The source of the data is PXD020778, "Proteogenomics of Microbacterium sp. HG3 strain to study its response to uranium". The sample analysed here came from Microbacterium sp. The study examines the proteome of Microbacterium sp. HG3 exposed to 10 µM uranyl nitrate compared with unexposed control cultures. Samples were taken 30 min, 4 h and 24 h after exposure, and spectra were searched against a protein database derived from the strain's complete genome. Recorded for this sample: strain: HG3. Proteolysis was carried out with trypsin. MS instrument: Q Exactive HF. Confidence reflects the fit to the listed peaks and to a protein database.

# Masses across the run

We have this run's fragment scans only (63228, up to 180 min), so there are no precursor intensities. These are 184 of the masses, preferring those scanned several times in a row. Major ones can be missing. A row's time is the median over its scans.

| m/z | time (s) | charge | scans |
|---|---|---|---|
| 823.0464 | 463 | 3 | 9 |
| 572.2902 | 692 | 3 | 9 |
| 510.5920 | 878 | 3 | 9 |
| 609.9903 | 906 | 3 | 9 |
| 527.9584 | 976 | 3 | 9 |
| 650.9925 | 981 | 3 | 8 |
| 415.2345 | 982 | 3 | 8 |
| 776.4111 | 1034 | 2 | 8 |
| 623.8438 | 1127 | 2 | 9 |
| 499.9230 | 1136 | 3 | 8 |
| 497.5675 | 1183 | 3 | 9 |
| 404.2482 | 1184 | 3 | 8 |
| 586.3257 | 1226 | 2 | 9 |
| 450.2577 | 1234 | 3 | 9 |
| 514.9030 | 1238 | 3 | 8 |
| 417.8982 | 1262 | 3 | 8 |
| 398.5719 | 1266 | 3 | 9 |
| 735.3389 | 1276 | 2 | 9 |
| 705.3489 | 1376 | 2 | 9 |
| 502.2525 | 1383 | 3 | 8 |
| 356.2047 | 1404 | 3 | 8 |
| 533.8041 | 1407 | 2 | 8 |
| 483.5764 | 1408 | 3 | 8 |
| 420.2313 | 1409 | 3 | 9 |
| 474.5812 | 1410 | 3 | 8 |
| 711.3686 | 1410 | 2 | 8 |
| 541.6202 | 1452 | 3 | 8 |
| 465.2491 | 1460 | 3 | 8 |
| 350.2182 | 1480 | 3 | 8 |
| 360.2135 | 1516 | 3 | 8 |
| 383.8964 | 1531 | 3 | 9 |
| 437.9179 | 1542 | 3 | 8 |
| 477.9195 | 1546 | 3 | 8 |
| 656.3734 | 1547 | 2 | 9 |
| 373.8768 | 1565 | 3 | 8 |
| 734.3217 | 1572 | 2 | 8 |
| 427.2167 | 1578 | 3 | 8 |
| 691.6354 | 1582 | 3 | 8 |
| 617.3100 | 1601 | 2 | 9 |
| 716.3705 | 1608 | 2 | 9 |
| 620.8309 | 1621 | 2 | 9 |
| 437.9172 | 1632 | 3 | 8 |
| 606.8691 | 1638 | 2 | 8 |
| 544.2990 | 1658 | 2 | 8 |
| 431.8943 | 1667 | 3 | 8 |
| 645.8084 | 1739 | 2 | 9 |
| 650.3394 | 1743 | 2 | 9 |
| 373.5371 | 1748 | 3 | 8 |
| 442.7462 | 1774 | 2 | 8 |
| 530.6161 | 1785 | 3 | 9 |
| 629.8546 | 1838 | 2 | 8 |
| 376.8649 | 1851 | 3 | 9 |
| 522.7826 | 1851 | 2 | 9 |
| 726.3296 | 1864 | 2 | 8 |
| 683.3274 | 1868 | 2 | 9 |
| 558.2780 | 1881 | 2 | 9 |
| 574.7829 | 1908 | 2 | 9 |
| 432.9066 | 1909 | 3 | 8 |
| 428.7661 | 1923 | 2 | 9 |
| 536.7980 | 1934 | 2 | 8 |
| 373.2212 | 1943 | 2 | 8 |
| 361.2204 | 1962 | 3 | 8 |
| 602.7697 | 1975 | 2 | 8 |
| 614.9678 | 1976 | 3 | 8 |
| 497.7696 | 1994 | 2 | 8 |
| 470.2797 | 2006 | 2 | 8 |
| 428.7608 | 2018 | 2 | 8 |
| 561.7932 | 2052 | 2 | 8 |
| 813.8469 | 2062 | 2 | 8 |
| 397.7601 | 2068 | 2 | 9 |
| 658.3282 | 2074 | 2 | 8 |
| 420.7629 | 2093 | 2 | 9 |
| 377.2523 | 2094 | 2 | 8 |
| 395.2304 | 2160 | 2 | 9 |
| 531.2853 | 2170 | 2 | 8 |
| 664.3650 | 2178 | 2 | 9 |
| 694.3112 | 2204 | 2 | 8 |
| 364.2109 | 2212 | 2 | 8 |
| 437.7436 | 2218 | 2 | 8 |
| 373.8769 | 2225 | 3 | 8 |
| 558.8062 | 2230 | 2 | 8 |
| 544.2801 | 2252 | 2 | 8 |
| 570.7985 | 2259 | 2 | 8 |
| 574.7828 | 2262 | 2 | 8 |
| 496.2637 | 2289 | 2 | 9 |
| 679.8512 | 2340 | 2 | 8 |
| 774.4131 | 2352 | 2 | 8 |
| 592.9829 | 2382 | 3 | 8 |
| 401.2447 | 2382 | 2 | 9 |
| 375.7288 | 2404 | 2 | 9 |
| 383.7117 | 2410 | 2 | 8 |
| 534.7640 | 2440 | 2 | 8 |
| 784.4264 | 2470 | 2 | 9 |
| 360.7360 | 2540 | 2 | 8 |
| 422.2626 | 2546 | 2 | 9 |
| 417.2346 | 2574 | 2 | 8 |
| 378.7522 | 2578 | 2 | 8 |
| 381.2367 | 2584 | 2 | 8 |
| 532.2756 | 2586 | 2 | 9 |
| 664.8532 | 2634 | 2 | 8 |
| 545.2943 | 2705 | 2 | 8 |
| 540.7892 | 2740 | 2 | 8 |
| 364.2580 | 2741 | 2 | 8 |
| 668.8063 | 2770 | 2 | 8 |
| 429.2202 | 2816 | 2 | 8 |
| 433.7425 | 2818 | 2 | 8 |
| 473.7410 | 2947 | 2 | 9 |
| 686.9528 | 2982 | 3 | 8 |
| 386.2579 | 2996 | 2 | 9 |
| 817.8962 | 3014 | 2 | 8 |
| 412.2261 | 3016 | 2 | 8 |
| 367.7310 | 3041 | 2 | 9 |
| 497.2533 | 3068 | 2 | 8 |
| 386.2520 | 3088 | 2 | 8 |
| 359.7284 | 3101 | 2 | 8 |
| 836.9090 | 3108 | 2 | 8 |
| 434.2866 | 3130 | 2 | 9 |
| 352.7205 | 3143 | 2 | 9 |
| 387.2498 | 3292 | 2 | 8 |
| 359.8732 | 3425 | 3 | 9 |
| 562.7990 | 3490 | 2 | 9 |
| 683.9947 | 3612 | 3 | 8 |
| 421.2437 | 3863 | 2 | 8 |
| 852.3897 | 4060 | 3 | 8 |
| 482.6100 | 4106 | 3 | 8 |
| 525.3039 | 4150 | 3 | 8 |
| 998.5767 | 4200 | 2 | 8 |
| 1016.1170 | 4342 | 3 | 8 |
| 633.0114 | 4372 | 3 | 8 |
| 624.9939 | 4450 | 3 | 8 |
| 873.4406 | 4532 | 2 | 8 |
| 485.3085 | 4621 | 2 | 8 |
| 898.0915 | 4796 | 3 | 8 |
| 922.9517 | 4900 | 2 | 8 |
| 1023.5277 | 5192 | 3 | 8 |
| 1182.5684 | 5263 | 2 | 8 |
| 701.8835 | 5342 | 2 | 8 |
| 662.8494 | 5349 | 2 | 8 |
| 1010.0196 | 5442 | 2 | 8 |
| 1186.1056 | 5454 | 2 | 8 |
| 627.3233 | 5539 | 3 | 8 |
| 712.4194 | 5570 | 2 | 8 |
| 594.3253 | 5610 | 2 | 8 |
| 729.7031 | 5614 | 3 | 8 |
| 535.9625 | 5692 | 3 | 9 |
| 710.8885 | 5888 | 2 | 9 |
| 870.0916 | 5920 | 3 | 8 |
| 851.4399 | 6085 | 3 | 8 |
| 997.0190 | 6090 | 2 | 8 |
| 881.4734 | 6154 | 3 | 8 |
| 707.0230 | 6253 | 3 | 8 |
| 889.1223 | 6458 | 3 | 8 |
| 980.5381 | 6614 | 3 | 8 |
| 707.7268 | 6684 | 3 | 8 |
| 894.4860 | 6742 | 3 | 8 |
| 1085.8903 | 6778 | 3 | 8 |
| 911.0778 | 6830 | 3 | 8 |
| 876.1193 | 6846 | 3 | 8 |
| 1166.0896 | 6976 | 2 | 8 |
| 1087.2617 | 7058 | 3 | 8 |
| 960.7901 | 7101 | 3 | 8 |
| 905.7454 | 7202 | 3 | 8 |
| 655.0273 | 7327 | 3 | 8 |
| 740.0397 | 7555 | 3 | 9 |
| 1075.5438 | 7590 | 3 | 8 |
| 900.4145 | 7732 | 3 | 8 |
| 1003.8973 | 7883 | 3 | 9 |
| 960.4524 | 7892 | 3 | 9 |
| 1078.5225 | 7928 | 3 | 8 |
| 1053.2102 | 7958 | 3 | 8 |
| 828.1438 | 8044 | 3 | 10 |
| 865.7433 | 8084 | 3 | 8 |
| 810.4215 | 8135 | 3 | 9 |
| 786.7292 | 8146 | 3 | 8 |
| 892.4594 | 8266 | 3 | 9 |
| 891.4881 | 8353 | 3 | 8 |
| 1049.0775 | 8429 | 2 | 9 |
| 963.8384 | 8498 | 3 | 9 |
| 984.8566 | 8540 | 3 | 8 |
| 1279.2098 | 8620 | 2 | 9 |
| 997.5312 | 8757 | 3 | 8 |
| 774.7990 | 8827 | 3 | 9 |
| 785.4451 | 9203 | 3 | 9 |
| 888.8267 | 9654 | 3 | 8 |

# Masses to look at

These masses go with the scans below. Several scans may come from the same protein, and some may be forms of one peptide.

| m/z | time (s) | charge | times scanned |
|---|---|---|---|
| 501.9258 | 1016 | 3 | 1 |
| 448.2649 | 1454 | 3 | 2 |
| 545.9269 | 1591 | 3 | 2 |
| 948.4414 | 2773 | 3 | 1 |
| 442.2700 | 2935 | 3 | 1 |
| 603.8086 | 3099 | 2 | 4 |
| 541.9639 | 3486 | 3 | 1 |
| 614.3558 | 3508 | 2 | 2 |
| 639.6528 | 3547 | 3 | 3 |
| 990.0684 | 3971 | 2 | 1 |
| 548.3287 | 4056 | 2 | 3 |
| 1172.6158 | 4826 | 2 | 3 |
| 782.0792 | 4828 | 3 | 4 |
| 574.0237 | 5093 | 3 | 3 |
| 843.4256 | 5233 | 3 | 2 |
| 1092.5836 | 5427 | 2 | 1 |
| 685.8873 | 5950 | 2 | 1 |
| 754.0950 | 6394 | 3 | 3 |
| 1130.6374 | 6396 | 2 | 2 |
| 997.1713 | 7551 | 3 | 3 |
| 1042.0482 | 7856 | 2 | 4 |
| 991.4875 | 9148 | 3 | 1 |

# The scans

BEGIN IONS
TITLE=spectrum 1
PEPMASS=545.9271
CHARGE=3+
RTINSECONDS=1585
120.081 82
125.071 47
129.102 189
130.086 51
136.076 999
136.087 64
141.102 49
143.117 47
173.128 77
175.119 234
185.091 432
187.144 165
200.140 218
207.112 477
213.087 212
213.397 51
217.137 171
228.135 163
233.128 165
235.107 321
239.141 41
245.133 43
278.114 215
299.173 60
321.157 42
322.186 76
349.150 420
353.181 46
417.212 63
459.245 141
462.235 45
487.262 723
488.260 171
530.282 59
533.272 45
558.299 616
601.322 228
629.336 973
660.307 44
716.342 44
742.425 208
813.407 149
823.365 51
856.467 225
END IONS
Best match: DPYQRYPDAAHFR (99%)
Labelled peaks: 120.081: imm F; 136.076: imm Y; 175.119: y1; 185.091: a2; 213.087: b2; 322.186: y2; 459.245: y3; 530.282: y4; 601.322: y5; 660.307: b5; 716.342: y6; 813.407: y7; 823.365: b6
Probably co-isolated: AYNLAAPASGR, 2+, precursor 545.79. Ions: 235.107: b2; 349.150: b3; 462.235: b4; 487.262: y5; 533.272: b5; 558.299: y6; 629.336: y7; 856.467: y9

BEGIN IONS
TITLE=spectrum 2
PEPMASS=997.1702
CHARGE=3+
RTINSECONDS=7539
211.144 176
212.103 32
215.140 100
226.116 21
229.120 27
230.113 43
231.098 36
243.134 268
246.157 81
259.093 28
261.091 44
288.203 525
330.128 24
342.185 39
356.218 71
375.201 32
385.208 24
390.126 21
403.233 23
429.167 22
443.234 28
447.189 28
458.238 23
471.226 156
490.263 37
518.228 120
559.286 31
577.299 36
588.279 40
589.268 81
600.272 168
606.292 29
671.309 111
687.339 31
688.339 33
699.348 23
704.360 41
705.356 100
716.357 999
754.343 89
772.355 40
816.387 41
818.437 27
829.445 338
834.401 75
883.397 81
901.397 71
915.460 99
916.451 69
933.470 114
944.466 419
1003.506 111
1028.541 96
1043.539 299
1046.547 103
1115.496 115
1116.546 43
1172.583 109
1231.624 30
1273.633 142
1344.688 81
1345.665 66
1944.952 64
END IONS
Best match: QTSFAAVEVIPLMEEATEVDIPESDIR (90%)
Labelled peaks: 211.144: int(IP); 212.103: b2-H2O; 229.120: int(VE); 230.113: b2; 231.098: int(TE); 259.093: int(EE); 261.091: int(ME); 288.203: y2; 330.128: int(EEA); 342.185: int(PLM); 403.233: y3; 447.189: b4-NH3; 471.226: int(PLME); 490.263: y4; 518.228: b5-NH3; 588.279: b6-H2O; 589.268: b6-NH3; 600.272: int(PLMEE); 606.292: b6; 671.309: int(PLMEEA); 687.339: b7-H2O; 688.339: b7-NH3; 705.356: b7; 716.357: y6; 816.387: b8-H2O; 829.445: y7; 834.401: b8; 915.460: b9-H2O; 916.451: b9-NH3; 933.470: b9; 944.466: y8; 1028.541: b10-H2O; 1043.539: y9; 1046.547: b10; 1172.583: y10; 1273.633: y11; 1344.688: y12

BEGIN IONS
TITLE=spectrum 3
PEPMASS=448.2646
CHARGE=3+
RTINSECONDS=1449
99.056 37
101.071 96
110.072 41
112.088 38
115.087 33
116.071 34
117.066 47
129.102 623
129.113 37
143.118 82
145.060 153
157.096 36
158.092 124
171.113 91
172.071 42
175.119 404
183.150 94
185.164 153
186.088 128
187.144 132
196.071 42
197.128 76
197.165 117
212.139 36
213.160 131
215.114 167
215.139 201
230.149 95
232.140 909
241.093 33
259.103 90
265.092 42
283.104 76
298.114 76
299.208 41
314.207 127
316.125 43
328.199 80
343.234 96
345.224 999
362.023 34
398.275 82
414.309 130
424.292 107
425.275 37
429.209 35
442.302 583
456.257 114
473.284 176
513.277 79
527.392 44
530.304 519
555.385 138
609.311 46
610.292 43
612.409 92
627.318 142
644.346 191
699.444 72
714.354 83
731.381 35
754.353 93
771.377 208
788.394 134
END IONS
Best match: KTLVLGSNGQLGR (99%)
Labelled peaks: 101.071: imm Q; 112.088: imm R-NH3; 117.066: int(GS-CO); 129.113: imm R; 143.118: int(LG-CO); 145.060: int(GS); 158.092: y1-NH3; 171.113: int(LG); 172.071: int(NG); 175.119: y1; 185.164: int(LV-CO); 186.088: int(GQ); 187.144: int(TL-CO); 197.128: int(TL-H2O); 212.139: b2-H2O; 213.160: int(LV); 215.114: y2-NH3; 215.139: int(TL); 230.149: b2; 232.140: y2; 241.093: int(GSN-H2O); 259.103: int(GSN); 314.207: int(TLV); 316.125: int(GSNG); 328.199: y3-NH3; 343.234: b3; 345.224: y3; 414.309: a4; 424.292: b4-H2O; 425.275: b4-NH3; 442.302: b4; 456.257: y4-NH3; 473.284: y4; 513.277: y5-NH3; 527.392: a5; 530.304: y5; 555.385: b5; 612.409: b6; 627.318: y6-NH3; 644.346: y6; 699.444: b7; 714.354: y7-NH3; 731.381: y7; 771.377: y8-NH3; 788.394: y8

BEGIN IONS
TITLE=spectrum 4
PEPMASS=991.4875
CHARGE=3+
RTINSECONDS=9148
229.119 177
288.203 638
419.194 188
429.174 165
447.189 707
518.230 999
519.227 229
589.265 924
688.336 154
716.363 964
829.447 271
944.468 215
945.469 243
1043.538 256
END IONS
Against scan 2, the neutral mass is about 17.05 Da lighter. Shared peaks include scan 2's y2, y6, y7, y8 and y9.
Best match: [Gln->pyro-Glu]-QTSFAAVEVIPLMEEATEVDIPESDIR (90%)
Labelled peaks: 229.119: int(VE); 288.203: y2; 419.194: a4; 429.174: b4-H2O; 447.189: b4; 518.230: b5; 589.265: b6; 688.336: b7; 716.363: y6; 829.447: y7; 944.468: y8; 945.469: y8 iso1; 1043.538: y9

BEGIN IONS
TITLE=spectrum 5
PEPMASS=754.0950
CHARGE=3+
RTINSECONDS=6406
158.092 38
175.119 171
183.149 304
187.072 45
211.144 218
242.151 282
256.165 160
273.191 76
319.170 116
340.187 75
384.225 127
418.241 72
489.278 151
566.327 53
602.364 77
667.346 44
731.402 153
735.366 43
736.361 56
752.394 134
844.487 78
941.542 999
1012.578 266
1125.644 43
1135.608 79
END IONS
Best match: AALQPIAGNLGEIAPLELAVGSR (99%)
Labelled peaks: 158.092: y1-NH3; 175.119: y1; 183.149: int(PI-CO); 187.072: int(GE); 211.144: int(PI); 242.151: int(LQ); 256.165: b3; 319.170: y3; 340.187: int(PLE); 384.225: b4; 418.241: y4; 489.278: y5; 566.327: int(PIAGNL); 602.364: y6; 731.402: y7; 844.487: y8; 941.542: y9; 1012.578: y10; 1135.608: b12

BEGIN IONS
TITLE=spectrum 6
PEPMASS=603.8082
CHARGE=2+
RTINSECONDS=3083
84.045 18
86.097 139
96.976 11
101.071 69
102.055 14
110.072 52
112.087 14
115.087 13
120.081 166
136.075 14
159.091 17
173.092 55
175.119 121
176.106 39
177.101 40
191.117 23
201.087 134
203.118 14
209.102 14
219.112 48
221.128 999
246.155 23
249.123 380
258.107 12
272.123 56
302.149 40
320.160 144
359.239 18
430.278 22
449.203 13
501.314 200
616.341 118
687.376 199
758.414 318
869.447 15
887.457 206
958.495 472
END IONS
Best match: TFAEAADAALAR (99%)
Labelled peaks: 84.045: imm E-H2O; 86.097: imm L/I; 102.055: imm E; 112.087: imm R-NH3; 120.081: imm F; 173.092: int(AE-CO); 175.119: y1; 191.117: int(FA-CO); 201.087: int(AE); 219.112: int(FA); 221.128: a2; 246.155: y2; 249.123: b2; 258.107: int(AAD); 272.123: int(AEA); 302.149: b3-H2O; 320.160: b3; 359.239: y3; 430.278: y4; 449.203: b4; 501.314: y5; 616.341: y6; 687.376: y7; 758.414: y8; 869.447: y9-H2O; 887.457: y9; 958.495: y10

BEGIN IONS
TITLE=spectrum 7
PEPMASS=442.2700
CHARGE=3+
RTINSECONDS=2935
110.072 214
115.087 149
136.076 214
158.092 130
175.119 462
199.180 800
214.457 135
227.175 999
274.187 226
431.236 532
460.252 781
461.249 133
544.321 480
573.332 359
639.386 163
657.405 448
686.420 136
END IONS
Best match: TKALPQLLGEVR (90%)
Labelled peaks: 158.092: y1-NH3; 175.119: y1; 274.187: y2; 460.252: y4; 573.332: y5; 639.386: b6; 686.420: y6

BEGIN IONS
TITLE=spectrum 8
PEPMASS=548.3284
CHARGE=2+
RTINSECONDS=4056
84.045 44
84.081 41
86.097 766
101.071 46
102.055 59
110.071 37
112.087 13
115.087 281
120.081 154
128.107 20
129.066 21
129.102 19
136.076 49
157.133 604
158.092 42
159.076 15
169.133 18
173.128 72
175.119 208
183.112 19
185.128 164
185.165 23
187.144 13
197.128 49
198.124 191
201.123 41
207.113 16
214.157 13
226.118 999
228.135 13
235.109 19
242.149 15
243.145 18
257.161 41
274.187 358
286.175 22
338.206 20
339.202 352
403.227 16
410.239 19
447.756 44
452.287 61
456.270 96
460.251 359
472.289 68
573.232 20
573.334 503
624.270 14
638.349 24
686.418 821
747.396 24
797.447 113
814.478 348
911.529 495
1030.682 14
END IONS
Relative to scan 7, this peptide measures about 229.15 Da lighter. Shared peaks include scan 7's y1, y2, y4, y5 and y6. Moved by the same mass: that scan's b6 to 410.239 (b4 here).
Best match: ALPQLLGEVR (99%)
Labelled peaks: 84.045: imm E-H2O; 86.097: imm L/I; 101.071: imm Q; 102.055: imm E; 112.087: imm R-NH3; 157.133: a2; 158.092: y1-NH3; 175.119: y1; 185.128: b2; 198.124: int(PQ-CO); 226.118: int(PQ); 242.149: int(QL); 257.161: y2-NH3; 274.187: y2; 339.202: int(LPQ); 403.227: y3; 410.239: b4; 447.756: y8-NH3++; 452.287: int(LPQL); 456.270: y8++; 460.251: y4; 573.334: y5; 638.349: int(PQLLGE); 686.418: y6; 797.447: y7-NH3; 814.478: y7; 911.529: y8

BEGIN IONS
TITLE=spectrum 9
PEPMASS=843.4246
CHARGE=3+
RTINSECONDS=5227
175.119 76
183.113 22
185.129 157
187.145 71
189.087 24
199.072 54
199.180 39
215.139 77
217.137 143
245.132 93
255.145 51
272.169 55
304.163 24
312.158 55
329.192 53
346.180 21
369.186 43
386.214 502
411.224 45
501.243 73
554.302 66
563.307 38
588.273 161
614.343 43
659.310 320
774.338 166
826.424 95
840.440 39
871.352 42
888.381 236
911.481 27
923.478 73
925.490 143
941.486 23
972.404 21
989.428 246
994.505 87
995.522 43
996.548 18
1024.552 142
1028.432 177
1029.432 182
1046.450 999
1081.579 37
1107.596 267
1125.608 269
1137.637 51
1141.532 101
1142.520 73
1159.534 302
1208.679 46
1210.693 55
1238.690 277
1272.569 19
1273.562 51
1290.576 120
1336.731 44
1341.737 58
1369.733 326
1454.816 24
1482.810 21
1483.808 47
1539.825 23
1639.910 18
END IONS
Best match: IASWRPDVVTLMIGTNDASDGGPR (99%)
Labelled peaks: 175.119: y1; 185.129: b2; 187.145: int(TL-CO); 215.139: int(TL); 217.137: int(LM-CO); 245.132: int(LM); 255.145: y2-NH3; 272.169: y2; 312.158: int(PDV); 329.192: y3; 346.180: int(TLM); 369.186: y4-NH3; 386.214: y4; 411.224: int(PDVV); 501.243: y5; 554.302: b10-H2O++; 563.307: b10++; 588.273: y6; 614.343: b5; 659.310: y7; 774.338: y8; 826.424: b7; 871.352: y9-NH3; 888.381: y9; 925.490: b8; 972.404: y10-NH3; 989.428: y10; 1024.552: b9; 1028.432: y11-H2O; 1029.432: y11-NH3; 1046.450: y11; 1107.596: b10-H2O; 1125.608: b10; 1141.532: y12-H2O; 1142.520: y12-NH3; 1159.534: y12; 1210.693: a11; 1238.690: b11; 1272.569: y13-H2O; 1273.562: y13-NH3; 1290.576: y13; 1341.737: a12; 1369.733: b12; 1454.816: a13; 1482.810: b13; 1539.825: b14

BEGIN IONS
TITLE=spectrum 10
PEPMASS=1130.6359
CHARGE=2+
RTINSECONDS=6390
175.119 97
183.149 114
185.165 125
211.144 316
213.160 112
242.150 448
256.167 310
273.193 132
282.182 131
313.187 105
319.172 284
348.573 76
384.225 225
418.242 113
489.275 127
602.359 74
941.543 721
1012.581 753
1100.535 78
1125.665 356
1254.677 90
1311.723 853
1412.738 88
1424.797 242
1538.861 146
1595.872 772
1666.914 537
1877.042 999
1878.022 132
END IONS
Same neutral mass as scan 5, in a different charge state and at about the same time. The peaks in common include that scan's b4, y1, y3, y4, y5, y6, y9 and y10.
Best match: AALQPIAGNLGEIAPLELAVGSR (99%)
Labelled peaks: 175.119: y1; 183.149: int(PI-CO); 211.144: int(PI); 242.150: int(LQ); 256.167: b3; 282.182: int(PIA); 313.187: int(ALQ); 319.172: y3; 384.225: b4; 418.242: y4; 489.275: y5; 602.359: y6; 941.543: y9; 1012.581: y10; 1125.665: y11; 1311.723: y13; 1424.797: y14; 1538.861: y15; 1595.872: y16; 1666.914: y17; 1877.042: y19

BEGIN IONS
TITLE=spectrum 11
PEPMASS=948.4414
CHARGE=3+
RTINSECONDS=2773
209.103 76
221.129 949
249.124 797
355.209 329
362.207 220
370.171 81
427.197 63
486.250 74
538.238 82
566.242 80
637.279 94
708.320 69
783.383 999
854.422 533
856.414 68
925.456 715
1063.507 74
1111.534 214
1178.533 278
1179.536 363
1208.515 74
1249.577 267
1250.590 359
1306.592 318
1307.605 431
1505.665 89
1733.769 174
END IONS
Best match: TFIASEREEDAGPTNNWAAPAEMHAK (90%)
Labelled peaks: 209.103: int(HA); 221.129: a2; 249.124: b2; 355.209: y3; 362.207: b3; 370.171: int(GPTN); 427.197: int(PTNN); 486.250: y4; 566.242: int(PAEMH); 637.279: int(PAEMHA); 783.383: y7; 854.422: y8; 925.456: y9; 1063.507: b9; 1111.534: y10; 1178.533: b10; 1179.536: b22++; 1249.577: b11; 1250.590: b11 iso1; 1306.592: b12; 1307.605: b12 iso1

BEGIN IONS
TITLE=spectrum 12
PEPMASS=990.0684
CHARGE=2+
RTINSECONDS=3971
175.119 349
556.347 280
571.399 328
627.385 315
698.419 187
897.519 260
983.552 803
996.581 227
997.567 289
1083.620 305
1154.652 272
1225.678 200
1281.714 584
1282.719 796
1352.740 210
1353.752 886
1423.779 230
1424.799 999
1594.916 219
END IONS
Best match: KGVTGLAAGAAVPAEDIALVR (75%); or KGVTGLAAGAAVPAEDLALVR (15%)
The I/L forms fit the peaks equally well.
Labelled peaks for the first candidate: 175.119: y1; 556.347: b6; 571.399: y5; 627.385: b7; 698.419: b8; 897.519: b11; 983.552: y9; 996.581: b12; 1281.714: y13; 1282.719: y13 iso1; 1352.740: y14; 1423.779: y15

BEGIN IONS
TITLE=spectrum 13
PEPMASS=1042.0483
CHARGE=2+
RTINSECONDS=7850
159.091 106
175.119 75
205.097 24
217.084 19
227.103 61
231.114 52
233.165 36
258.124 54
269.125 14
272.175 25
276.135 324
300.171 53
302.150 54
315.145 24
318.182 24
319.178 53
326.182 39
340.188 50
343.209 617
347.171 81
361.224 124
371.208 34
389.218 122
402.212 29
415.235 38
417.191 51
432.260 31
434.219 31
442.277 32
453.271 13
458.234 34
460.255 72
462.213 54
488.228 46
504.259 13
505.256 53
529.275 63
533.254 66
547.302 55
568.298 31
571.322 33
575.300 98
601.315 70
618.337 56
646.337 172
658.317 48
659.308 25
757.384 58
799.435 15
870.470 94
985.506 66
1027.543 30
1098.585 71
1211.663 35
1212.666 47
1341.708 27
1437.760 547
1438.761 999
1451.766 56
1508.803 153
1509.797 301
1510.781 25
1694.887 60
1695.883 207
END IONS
Best match: AGFIWAPEILDIVEADPAR (99%)
Labelled peaks: 159.091: imm W; 175.119: y1; 205.097: int(GF); 227.103: int(PE); 258.124: b3-H2O; 272.175: int(IW-CO); 276.135: b3; 300.171: int(IW); 318.182: int(GFI); 326.182: y3-NH3; 340.188: int(PEI); 343.209: y3; 361.224: a4; 371.208: b4-H2O; 389.218: b4; 453.271: int(PEIL); 458.234: y4; 504.259: int(GFIW); 529.275: y5; 547.302: a5; 568.298: int(PEILD); 575.300: b5; 618.337: a6; 646.337: b6; 658.317: y6; 757.384: y7; 870.470: y8; 985.506: b9; 1098.585: b10; 1211.663: y11; 1212.666: y11 iso1; 1437.760: y13; 1508.803: y14; 1694.887: y15

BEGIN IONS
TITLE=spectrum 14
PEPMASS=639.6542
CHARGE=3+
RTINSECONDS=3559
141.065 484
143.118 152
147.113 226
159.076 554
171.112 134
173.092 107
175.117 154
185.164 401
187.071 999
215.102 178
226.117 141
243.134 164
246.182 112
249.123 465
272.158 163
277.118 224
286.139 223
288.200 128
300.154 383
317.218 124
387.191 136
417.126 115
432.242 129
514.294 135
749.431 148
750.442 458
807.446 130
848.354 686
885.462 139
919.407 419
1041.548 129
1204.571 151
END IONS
Best match: ADVDALKTALAGEDDDAVK (99%)
Labelled peaks: 143.118: int(AV-CO); 147.113: y1; 159.076: a2; 171.112: int(AV); 173.092: int(TA); 187.071: b2; 215.102: int(DV); 246.182: y2; 286.139: b3; 300.154: int(DAL); 317.218: y3; 417.126: int(GEDD); 432.242: y4; 848.354: y8; 885.462: b9; 919.407: y9; 1204.571: y12

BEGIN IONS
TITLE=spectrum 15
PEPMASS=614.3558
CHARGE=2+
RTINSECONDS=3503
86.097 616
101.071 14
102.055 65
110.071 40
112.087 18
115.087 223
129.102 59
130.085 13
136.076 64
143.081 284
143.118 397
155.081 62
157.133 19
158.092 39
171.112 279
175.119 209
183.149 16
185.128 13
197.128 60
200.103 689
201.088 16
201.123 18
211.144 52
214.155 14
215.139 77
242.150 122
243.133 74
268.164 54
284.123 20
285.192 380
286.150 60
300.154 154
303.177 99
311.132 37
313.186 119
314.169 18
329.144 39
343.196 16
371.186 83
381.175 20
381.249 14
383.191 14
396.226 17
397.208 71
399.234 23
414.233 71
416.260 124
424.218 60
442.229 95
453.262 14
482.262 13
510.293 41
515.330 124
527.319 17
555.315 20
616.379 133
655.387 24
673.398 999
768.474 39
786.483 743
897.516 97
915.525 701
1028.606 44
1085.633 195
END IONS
Best match: AAGLELGTVIQR (99%)
Labelled peaks: 86.097: imm L/I; 101.071: imm Q; 102.055: imm E; 112.087: imm R-NH3; 115.087: a2; 143.081: b2; 143.118: int(GL-CO); 158.092: y1-NH3; 171.112: int(GL); 175.119: y1; 200.103: b3; 201.123: int(TV); 214.155: int(IQ-CO); 215.139: int(LE-CO); 242.150: int(IQ); 243.133: int(LE); 285.192: a4; 286.150: y2-NH3; 300.154: int(GLE); 303.177: y2; 313.186: b4; 399.234: y3-NH3; 414.233: a5; 416.260: y3; 424.218: b5-H2O; 442.229: b5; 515.330: y4; 527.319: a6; 555.315: b6; 616.379: y5; 655.387: y6-H2O; 673.398: y6; 768.474: y7-H2O; 786.483: y7; 897.516: y8-H2O; 915.525: y8; 1028.606: y9; 1085.633: y10

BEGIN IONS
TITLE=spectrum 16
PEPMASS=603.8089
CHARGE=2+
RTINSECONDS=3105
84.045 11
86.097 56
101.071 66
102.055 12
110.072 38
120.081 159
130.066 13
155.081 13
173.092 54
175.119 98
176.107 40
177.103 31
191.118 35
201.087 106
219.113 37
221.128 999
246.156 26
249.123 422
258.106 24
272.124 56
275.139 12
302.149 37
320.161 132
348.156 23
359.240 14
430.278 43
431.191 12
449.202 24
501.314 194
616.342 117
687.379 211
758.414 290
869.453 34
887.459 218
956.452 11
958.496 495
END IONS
Same precursor as scan 6 and at about the same time. Shared peaks include scan 6's y3, y4, y5, y6, y7, y8, y9 and y10.
Best match: TFAEAADAALAR (99%)
Labelled peaks: 84.045: imm E-H2O; 86.097: imm L/I; 102.055: imm E; 120.081: imm F; 173.092: int(AE-CO); 175.119: y1; 191.118: int(FA-CO); 201.087: int(AE); 219.113: int(FA); 221.128: a2; 246.156: y2; 249.123: b2; 258.106: int(AAD); 272.124: int(AEA); 302.149: b3-H2O; 320.161: b3; 348.156: int(FAE); 359.240: y3; 430.278: y4; 431.191: b4-H2O; 449.202: b4; 501.314: y5; 616.342: y6; 687.379: y7; 758.414: y8; 869.453: y9-H2O; 887.459: y9; 958.496: y10

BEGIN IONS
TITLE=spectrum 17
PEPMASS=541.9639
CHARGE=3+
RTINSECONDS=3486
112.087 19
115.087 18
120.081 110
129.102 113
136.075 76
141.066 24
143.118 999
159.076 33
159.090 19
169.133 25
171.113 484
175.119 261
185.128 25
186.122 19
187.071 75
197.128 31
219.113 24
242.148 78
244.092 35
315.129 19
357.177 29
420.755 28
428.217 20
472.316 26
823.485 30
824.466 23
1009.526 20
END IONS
Best match: GLADAGLADPDRIAIR (90%)
Labelled peaks: 112.087: imm R-NH3; 143.118: a2; 159.076: int(AD-CO); 171.113: b2; 175.119: y1; 185.128: int(LA); 187.071: int(AD); 242.148: b3; 244.092: int(DAG); 315.129: int(ADAG); 357.177: b4; 420.755: y7++; 428.217: b5; 472.316: y4; 823.485: y7-NH3; 1009.526: y9-NH3

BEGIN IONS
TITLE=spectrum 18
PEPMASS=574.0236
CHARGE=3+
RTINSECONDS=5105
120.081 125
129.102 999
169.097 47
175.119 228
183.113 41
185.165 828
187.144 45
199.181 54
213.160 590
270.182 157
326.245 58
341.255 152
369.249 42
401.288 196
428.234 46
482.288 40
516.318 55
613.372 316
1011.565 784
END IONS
Best match: IVLVGVKPAMVPDLLR (90%)
Labelled peaks: 169.097: int(PA); 175.119: y1; 185.165: a2; 213.160: b2; 270.182: int(LVG); 326.245: b3; 369.249: int(VLVG); 401.288: y3; 428.234: int(KPAM); 516.318: y4; 613.372: y5; 1011.565: y9

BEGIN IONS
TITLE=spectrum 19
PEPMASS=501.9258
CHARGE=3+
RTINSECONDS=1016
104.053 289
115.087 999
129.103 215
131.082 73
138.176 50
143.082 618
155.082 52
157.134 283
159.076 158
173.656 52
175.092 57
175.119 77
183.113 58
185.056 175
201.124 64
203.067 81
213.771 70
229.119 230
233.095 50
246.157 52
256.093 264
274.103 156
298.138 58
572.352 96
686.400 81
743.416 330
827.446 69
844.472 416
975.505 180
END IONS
Best match: AALDSAMTGNAPTRK (90%)
Labelled peaks: 104.053: imm M; 115.087: a2; 129.103: y1-H2O; 131.082: int(SA-CO); 143.082: b2; 159.076: int(SA); 185.056: int(DS-H2O); 201.124: int(LD-CO); 203.067: int(DS); 229.119: int(LD); 233.095: int(MT); 256.093: int(DSA-H2O); 274.103: int(DSA); 572.352: y5; 686.400: y6; 743.416: y7; 827.446: y8-NH3; 844.472: y8; 975.505: y9

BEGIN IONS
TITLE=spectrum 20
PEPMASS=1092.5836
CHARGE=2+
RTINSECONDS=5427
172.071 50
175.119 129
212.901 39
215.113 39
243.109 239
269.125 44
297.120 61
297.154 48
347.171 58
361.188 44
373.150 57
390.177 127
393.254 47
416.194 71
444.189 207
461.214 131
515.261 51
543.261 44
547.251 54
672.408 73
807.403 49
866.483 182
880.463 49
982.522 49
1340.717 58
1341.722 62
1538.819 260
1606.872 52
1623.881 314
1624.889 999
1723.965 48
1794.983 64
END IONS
Best match: NGAFAVPSVFIVDGHPLSSLR selected as M+1 (90%)
Labelled peaks: 172.071: b2; 175.119: y1; 215.113: a3; 243.109: b3; 347.171: int(GAFA); 373.150: b4-NH3; 390.177: b4; 444.189: b5-NH3; 461.214: b5; 543.261: b6-NH3; 672.408: y6; 866.483: y8; 1623.881: y15; 1624.889: y15 iso1

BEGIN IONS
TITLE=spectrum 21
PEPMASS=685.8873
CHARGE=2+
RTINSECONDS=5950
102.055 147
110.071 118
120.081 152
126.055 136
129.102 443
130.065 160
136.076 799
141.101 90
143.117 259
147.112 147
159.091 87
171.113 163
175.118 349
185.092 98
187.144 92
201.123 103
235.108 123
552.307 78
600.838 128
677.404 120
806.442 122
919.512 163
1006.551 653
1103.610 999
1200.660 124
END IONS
Best match: VAPPSLEELFLR (99%)
Labelled peaks: 102.055: imm E; 120.081: imm F; 143.117: a2; 171.113: b2; 175.118: y1; 185.092: int(PS); 201.123: int(SL); 552.307: y9++; 600.838: y10++; 677.404: y5; 806.442: y6; 919.512: y7; 1006.551: y8; 1103.610: y9; 1200.660: y10

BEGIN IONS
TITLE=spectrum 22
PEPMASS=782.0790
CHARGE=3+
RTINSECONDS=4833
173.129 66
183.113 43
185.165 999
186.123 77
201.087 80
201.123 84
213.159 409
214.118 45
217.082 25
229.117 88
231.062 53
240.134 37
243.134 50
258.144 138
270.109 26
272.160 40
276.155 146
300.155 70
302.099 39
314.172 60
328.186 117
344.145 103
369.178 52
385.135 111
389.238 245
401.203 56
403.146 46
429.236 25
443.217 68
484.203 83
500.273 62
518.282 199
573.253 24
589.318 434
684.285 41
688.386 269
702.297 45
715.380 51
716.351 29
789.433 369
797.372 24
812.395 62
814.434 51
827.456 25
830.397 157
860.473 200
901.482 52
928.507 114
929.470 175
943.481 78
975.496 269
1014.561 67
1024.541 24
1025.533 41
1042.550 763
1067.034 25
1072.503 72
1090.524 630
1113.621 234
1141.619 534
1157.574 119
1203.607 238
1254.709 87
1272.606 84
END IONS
Best match: VLDTLRETNVLDDATVAELEK (98%)
Labelled peaks: 173.129: int(TV-CO); 183.113: int(TV-H2O); 185.165: a2; 186.123: int(NV-CO); 201.087: int(AE); 201.123: int(TV); 213.159: b2; 214.118: int(NV); 217.082: int(DT); 229.117: int(LD); 231.062: int(DD); 243.134: int(EL); 258.144: y2-H2O; 272.160: int(ATV); 276.155: y2; 300.155: int(VAE); 302.099: int(DDA); 314.172: int(AEL); 328.186: b3; 344.145: int(LDD); 389.238: y3; 401.203: int(TVAE); 403.146: int(DDAT); 429.236: b4; 500.273: y4-H2O; 518.282: y4; 589.318: y5; 688.386: y6; 789.433: y7; 827.456: b7; 860.473: y8; 928.507: b8; 975.496: y9; 1014.561: a9; 1024.541: b9-H2O; 1025.533: b9-NH3; 1042.550: b9; 1072.503: y10-H2O; 1090.524: y10; 1113.621: a10; 1141.619: b10; 1203.607: y11; 1254.709: b11

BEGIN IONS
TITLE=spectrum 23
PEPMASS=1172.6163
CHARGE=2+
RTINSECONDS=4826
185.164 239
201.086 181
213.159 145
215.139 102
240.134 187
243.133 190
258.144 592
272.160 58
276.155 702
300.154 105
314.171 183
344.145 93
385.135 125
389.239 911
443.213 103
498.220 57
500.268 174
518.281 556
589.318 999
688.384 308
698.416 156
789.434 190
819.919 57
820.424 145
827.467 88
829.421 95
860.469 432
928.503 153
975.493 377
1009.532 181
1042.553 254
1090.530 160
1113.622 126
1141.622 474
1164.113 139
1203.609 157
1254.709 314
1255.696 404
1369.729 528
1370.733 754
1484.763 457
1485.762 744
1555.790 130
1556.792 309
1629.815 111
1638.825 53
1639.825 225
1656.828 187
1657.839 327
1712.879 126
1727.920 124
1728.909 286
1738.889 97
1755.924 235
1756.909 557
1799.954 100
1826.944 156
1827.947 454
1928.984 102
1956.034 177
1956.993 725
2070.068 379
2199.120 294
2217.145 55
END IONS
The same neutral mass as scan 22, in a different charge state and at about the same time. The peaks in common include scan 22's y4, y5, y6, y7, y8, y9, y10 and y11.
Best match: VLDTLRETNVLDDATVAELEK (90%); or VLETLRDTNVLDDATVAELEK (10%)
More than one sequence is compatible with the scan.
Labelled peaks for the first candidate: 185.164: a2; 201.086: int(AE); 213.159: b2; 215.139: int(TL); 243.133: int(EL); 258.144: y2-H2O; 272.160: int(ATV); 276.155: y2; 300.154: int(VAE); 314.171: int(AEL); 344.145: int(LDD); 389.239: y3; 443.213: int(VLDD); 500.268: y4-H2O; 518.281: y4; 589.318: y5; 688.384: y6; 698.416: b6; 789.434: y7; 819.919: b15-H2O++; 827.467: b7; 860.469: y8; 928.503: b8; 975.493: y9; 1042.553: b9; 1090.530: y10; 1113.622: a10; 1141.622: b10; 1164.113: p-NH3++; 1203.609: y11; 1254.709: b11; 1369.729: b12; 1370.733: b12 iso1; 1484.763: b13; 1485.762: b13 iso1; 1555.790: b14; 1638.825: b15-H2O; 1639.825: b15-NH3; 1656.828: b15; 1657.839: b15 iso1; 1727.920: a16; 1738.889: b16-NH3; 1755.924: b16; 1826.944: b17

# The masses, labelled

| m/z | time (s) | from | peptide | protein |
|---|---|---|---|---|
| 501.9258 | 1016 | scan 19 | AALDSAMTGNAPTRK | non-specific serine/threonine protein kinase (A0A4Y4B0H0) |
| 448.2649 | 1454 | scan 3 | KTLVLGSNGQLGR | - |
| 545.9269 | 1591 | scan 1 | DPYQRYPDAAHFR | non-specific serine/threonine protein kinase (A0A4Y4B0H0) |
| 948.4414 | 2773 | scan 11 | TFIASEREEDAGPTNNWAAPAEMHAK | - |
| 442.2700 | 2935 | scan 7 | TKALPQLLGEVR | HIT domain-containing protein (A0ACD4BAU6) |
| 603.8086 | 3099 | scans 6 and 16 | TFAEAADAALAR | - |
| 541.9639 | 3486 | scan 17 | GLADAGLADPDRIAIR | - |
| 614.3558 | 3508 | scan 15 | AAGLELGTVIQR | non-specific serine/threonine protein kinase (A0A4Y4B0H0) |
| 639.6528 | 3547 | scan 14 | ADVDALKTALAGEDDDAVK | - |
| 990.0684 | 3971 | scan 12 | KGVTGLAAGAAVPAEDIALVR (I or L uncertain) | proC |
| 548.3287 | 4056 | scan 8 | ALPQLLGEVR | HIT domain-containing protein (A0ACD4BAU6) |
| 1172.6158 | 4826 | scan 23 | VLDTLRETNVLDDATVAELEK | - |
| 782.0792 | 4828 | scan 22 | VLDTLRETNVLDDATVAELEK | - |
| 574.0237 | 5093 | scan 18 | IVLVGVKPAMVPDLLR | proC |
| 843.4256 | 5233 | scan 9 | IASWRPDVVTLMIGTNDASDGGPR | - |
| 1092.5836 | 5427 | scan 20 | NGAFAVPSVFIVDGHPLSSLR selected as M+1 | - |
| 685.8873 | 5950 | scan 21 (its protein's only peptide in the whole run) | VAPPSLEELFLR | ABC transporter ATP-binding protein (A0ACD4B6R0) (rests on one peptide) |
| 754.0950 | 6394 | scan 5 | AALQPIAGNLGEIAPLELAVGSR | - |
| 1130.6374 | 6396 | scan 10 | AALQPIAGNLGEIAPLELAVGSR | - |
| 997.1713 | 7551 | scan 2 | QTSFAAVEVIPLMEEATEVDIPESDIR | - |
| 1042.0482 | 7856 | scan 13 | AGFIWAPEILDIVEADPAR | - |
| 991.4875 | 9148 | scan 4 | [Gln->pyro-Glu]-QTSFAAVEVIPLMEEATEVDIPESDIR | - |

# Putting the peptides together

- Scans 1, 15 and 19: 3 peptides of non-specific serine/threonine protein kinase (MLI01_01260, A0A4Y4B0H0, Microbacterium maritypicum). These scans cover residues 261-288 and 452-463 of its 562 residues.
- Scans 7 and 8: 2 peptides of HIT domain-containing protein (NMQ05_08640, A0ACD4BAU6, Microbacterium maritypicum). These scans cover residues 161-172 of its 184 residues.
- Scans 12 and 18: 2 peptides of Pyrroline-5-carboxylate reductase (proC, A0AAD3X123, Microbacterium maritypicum). These scans cover residues 75-90 and 137-157 of its 279 residues.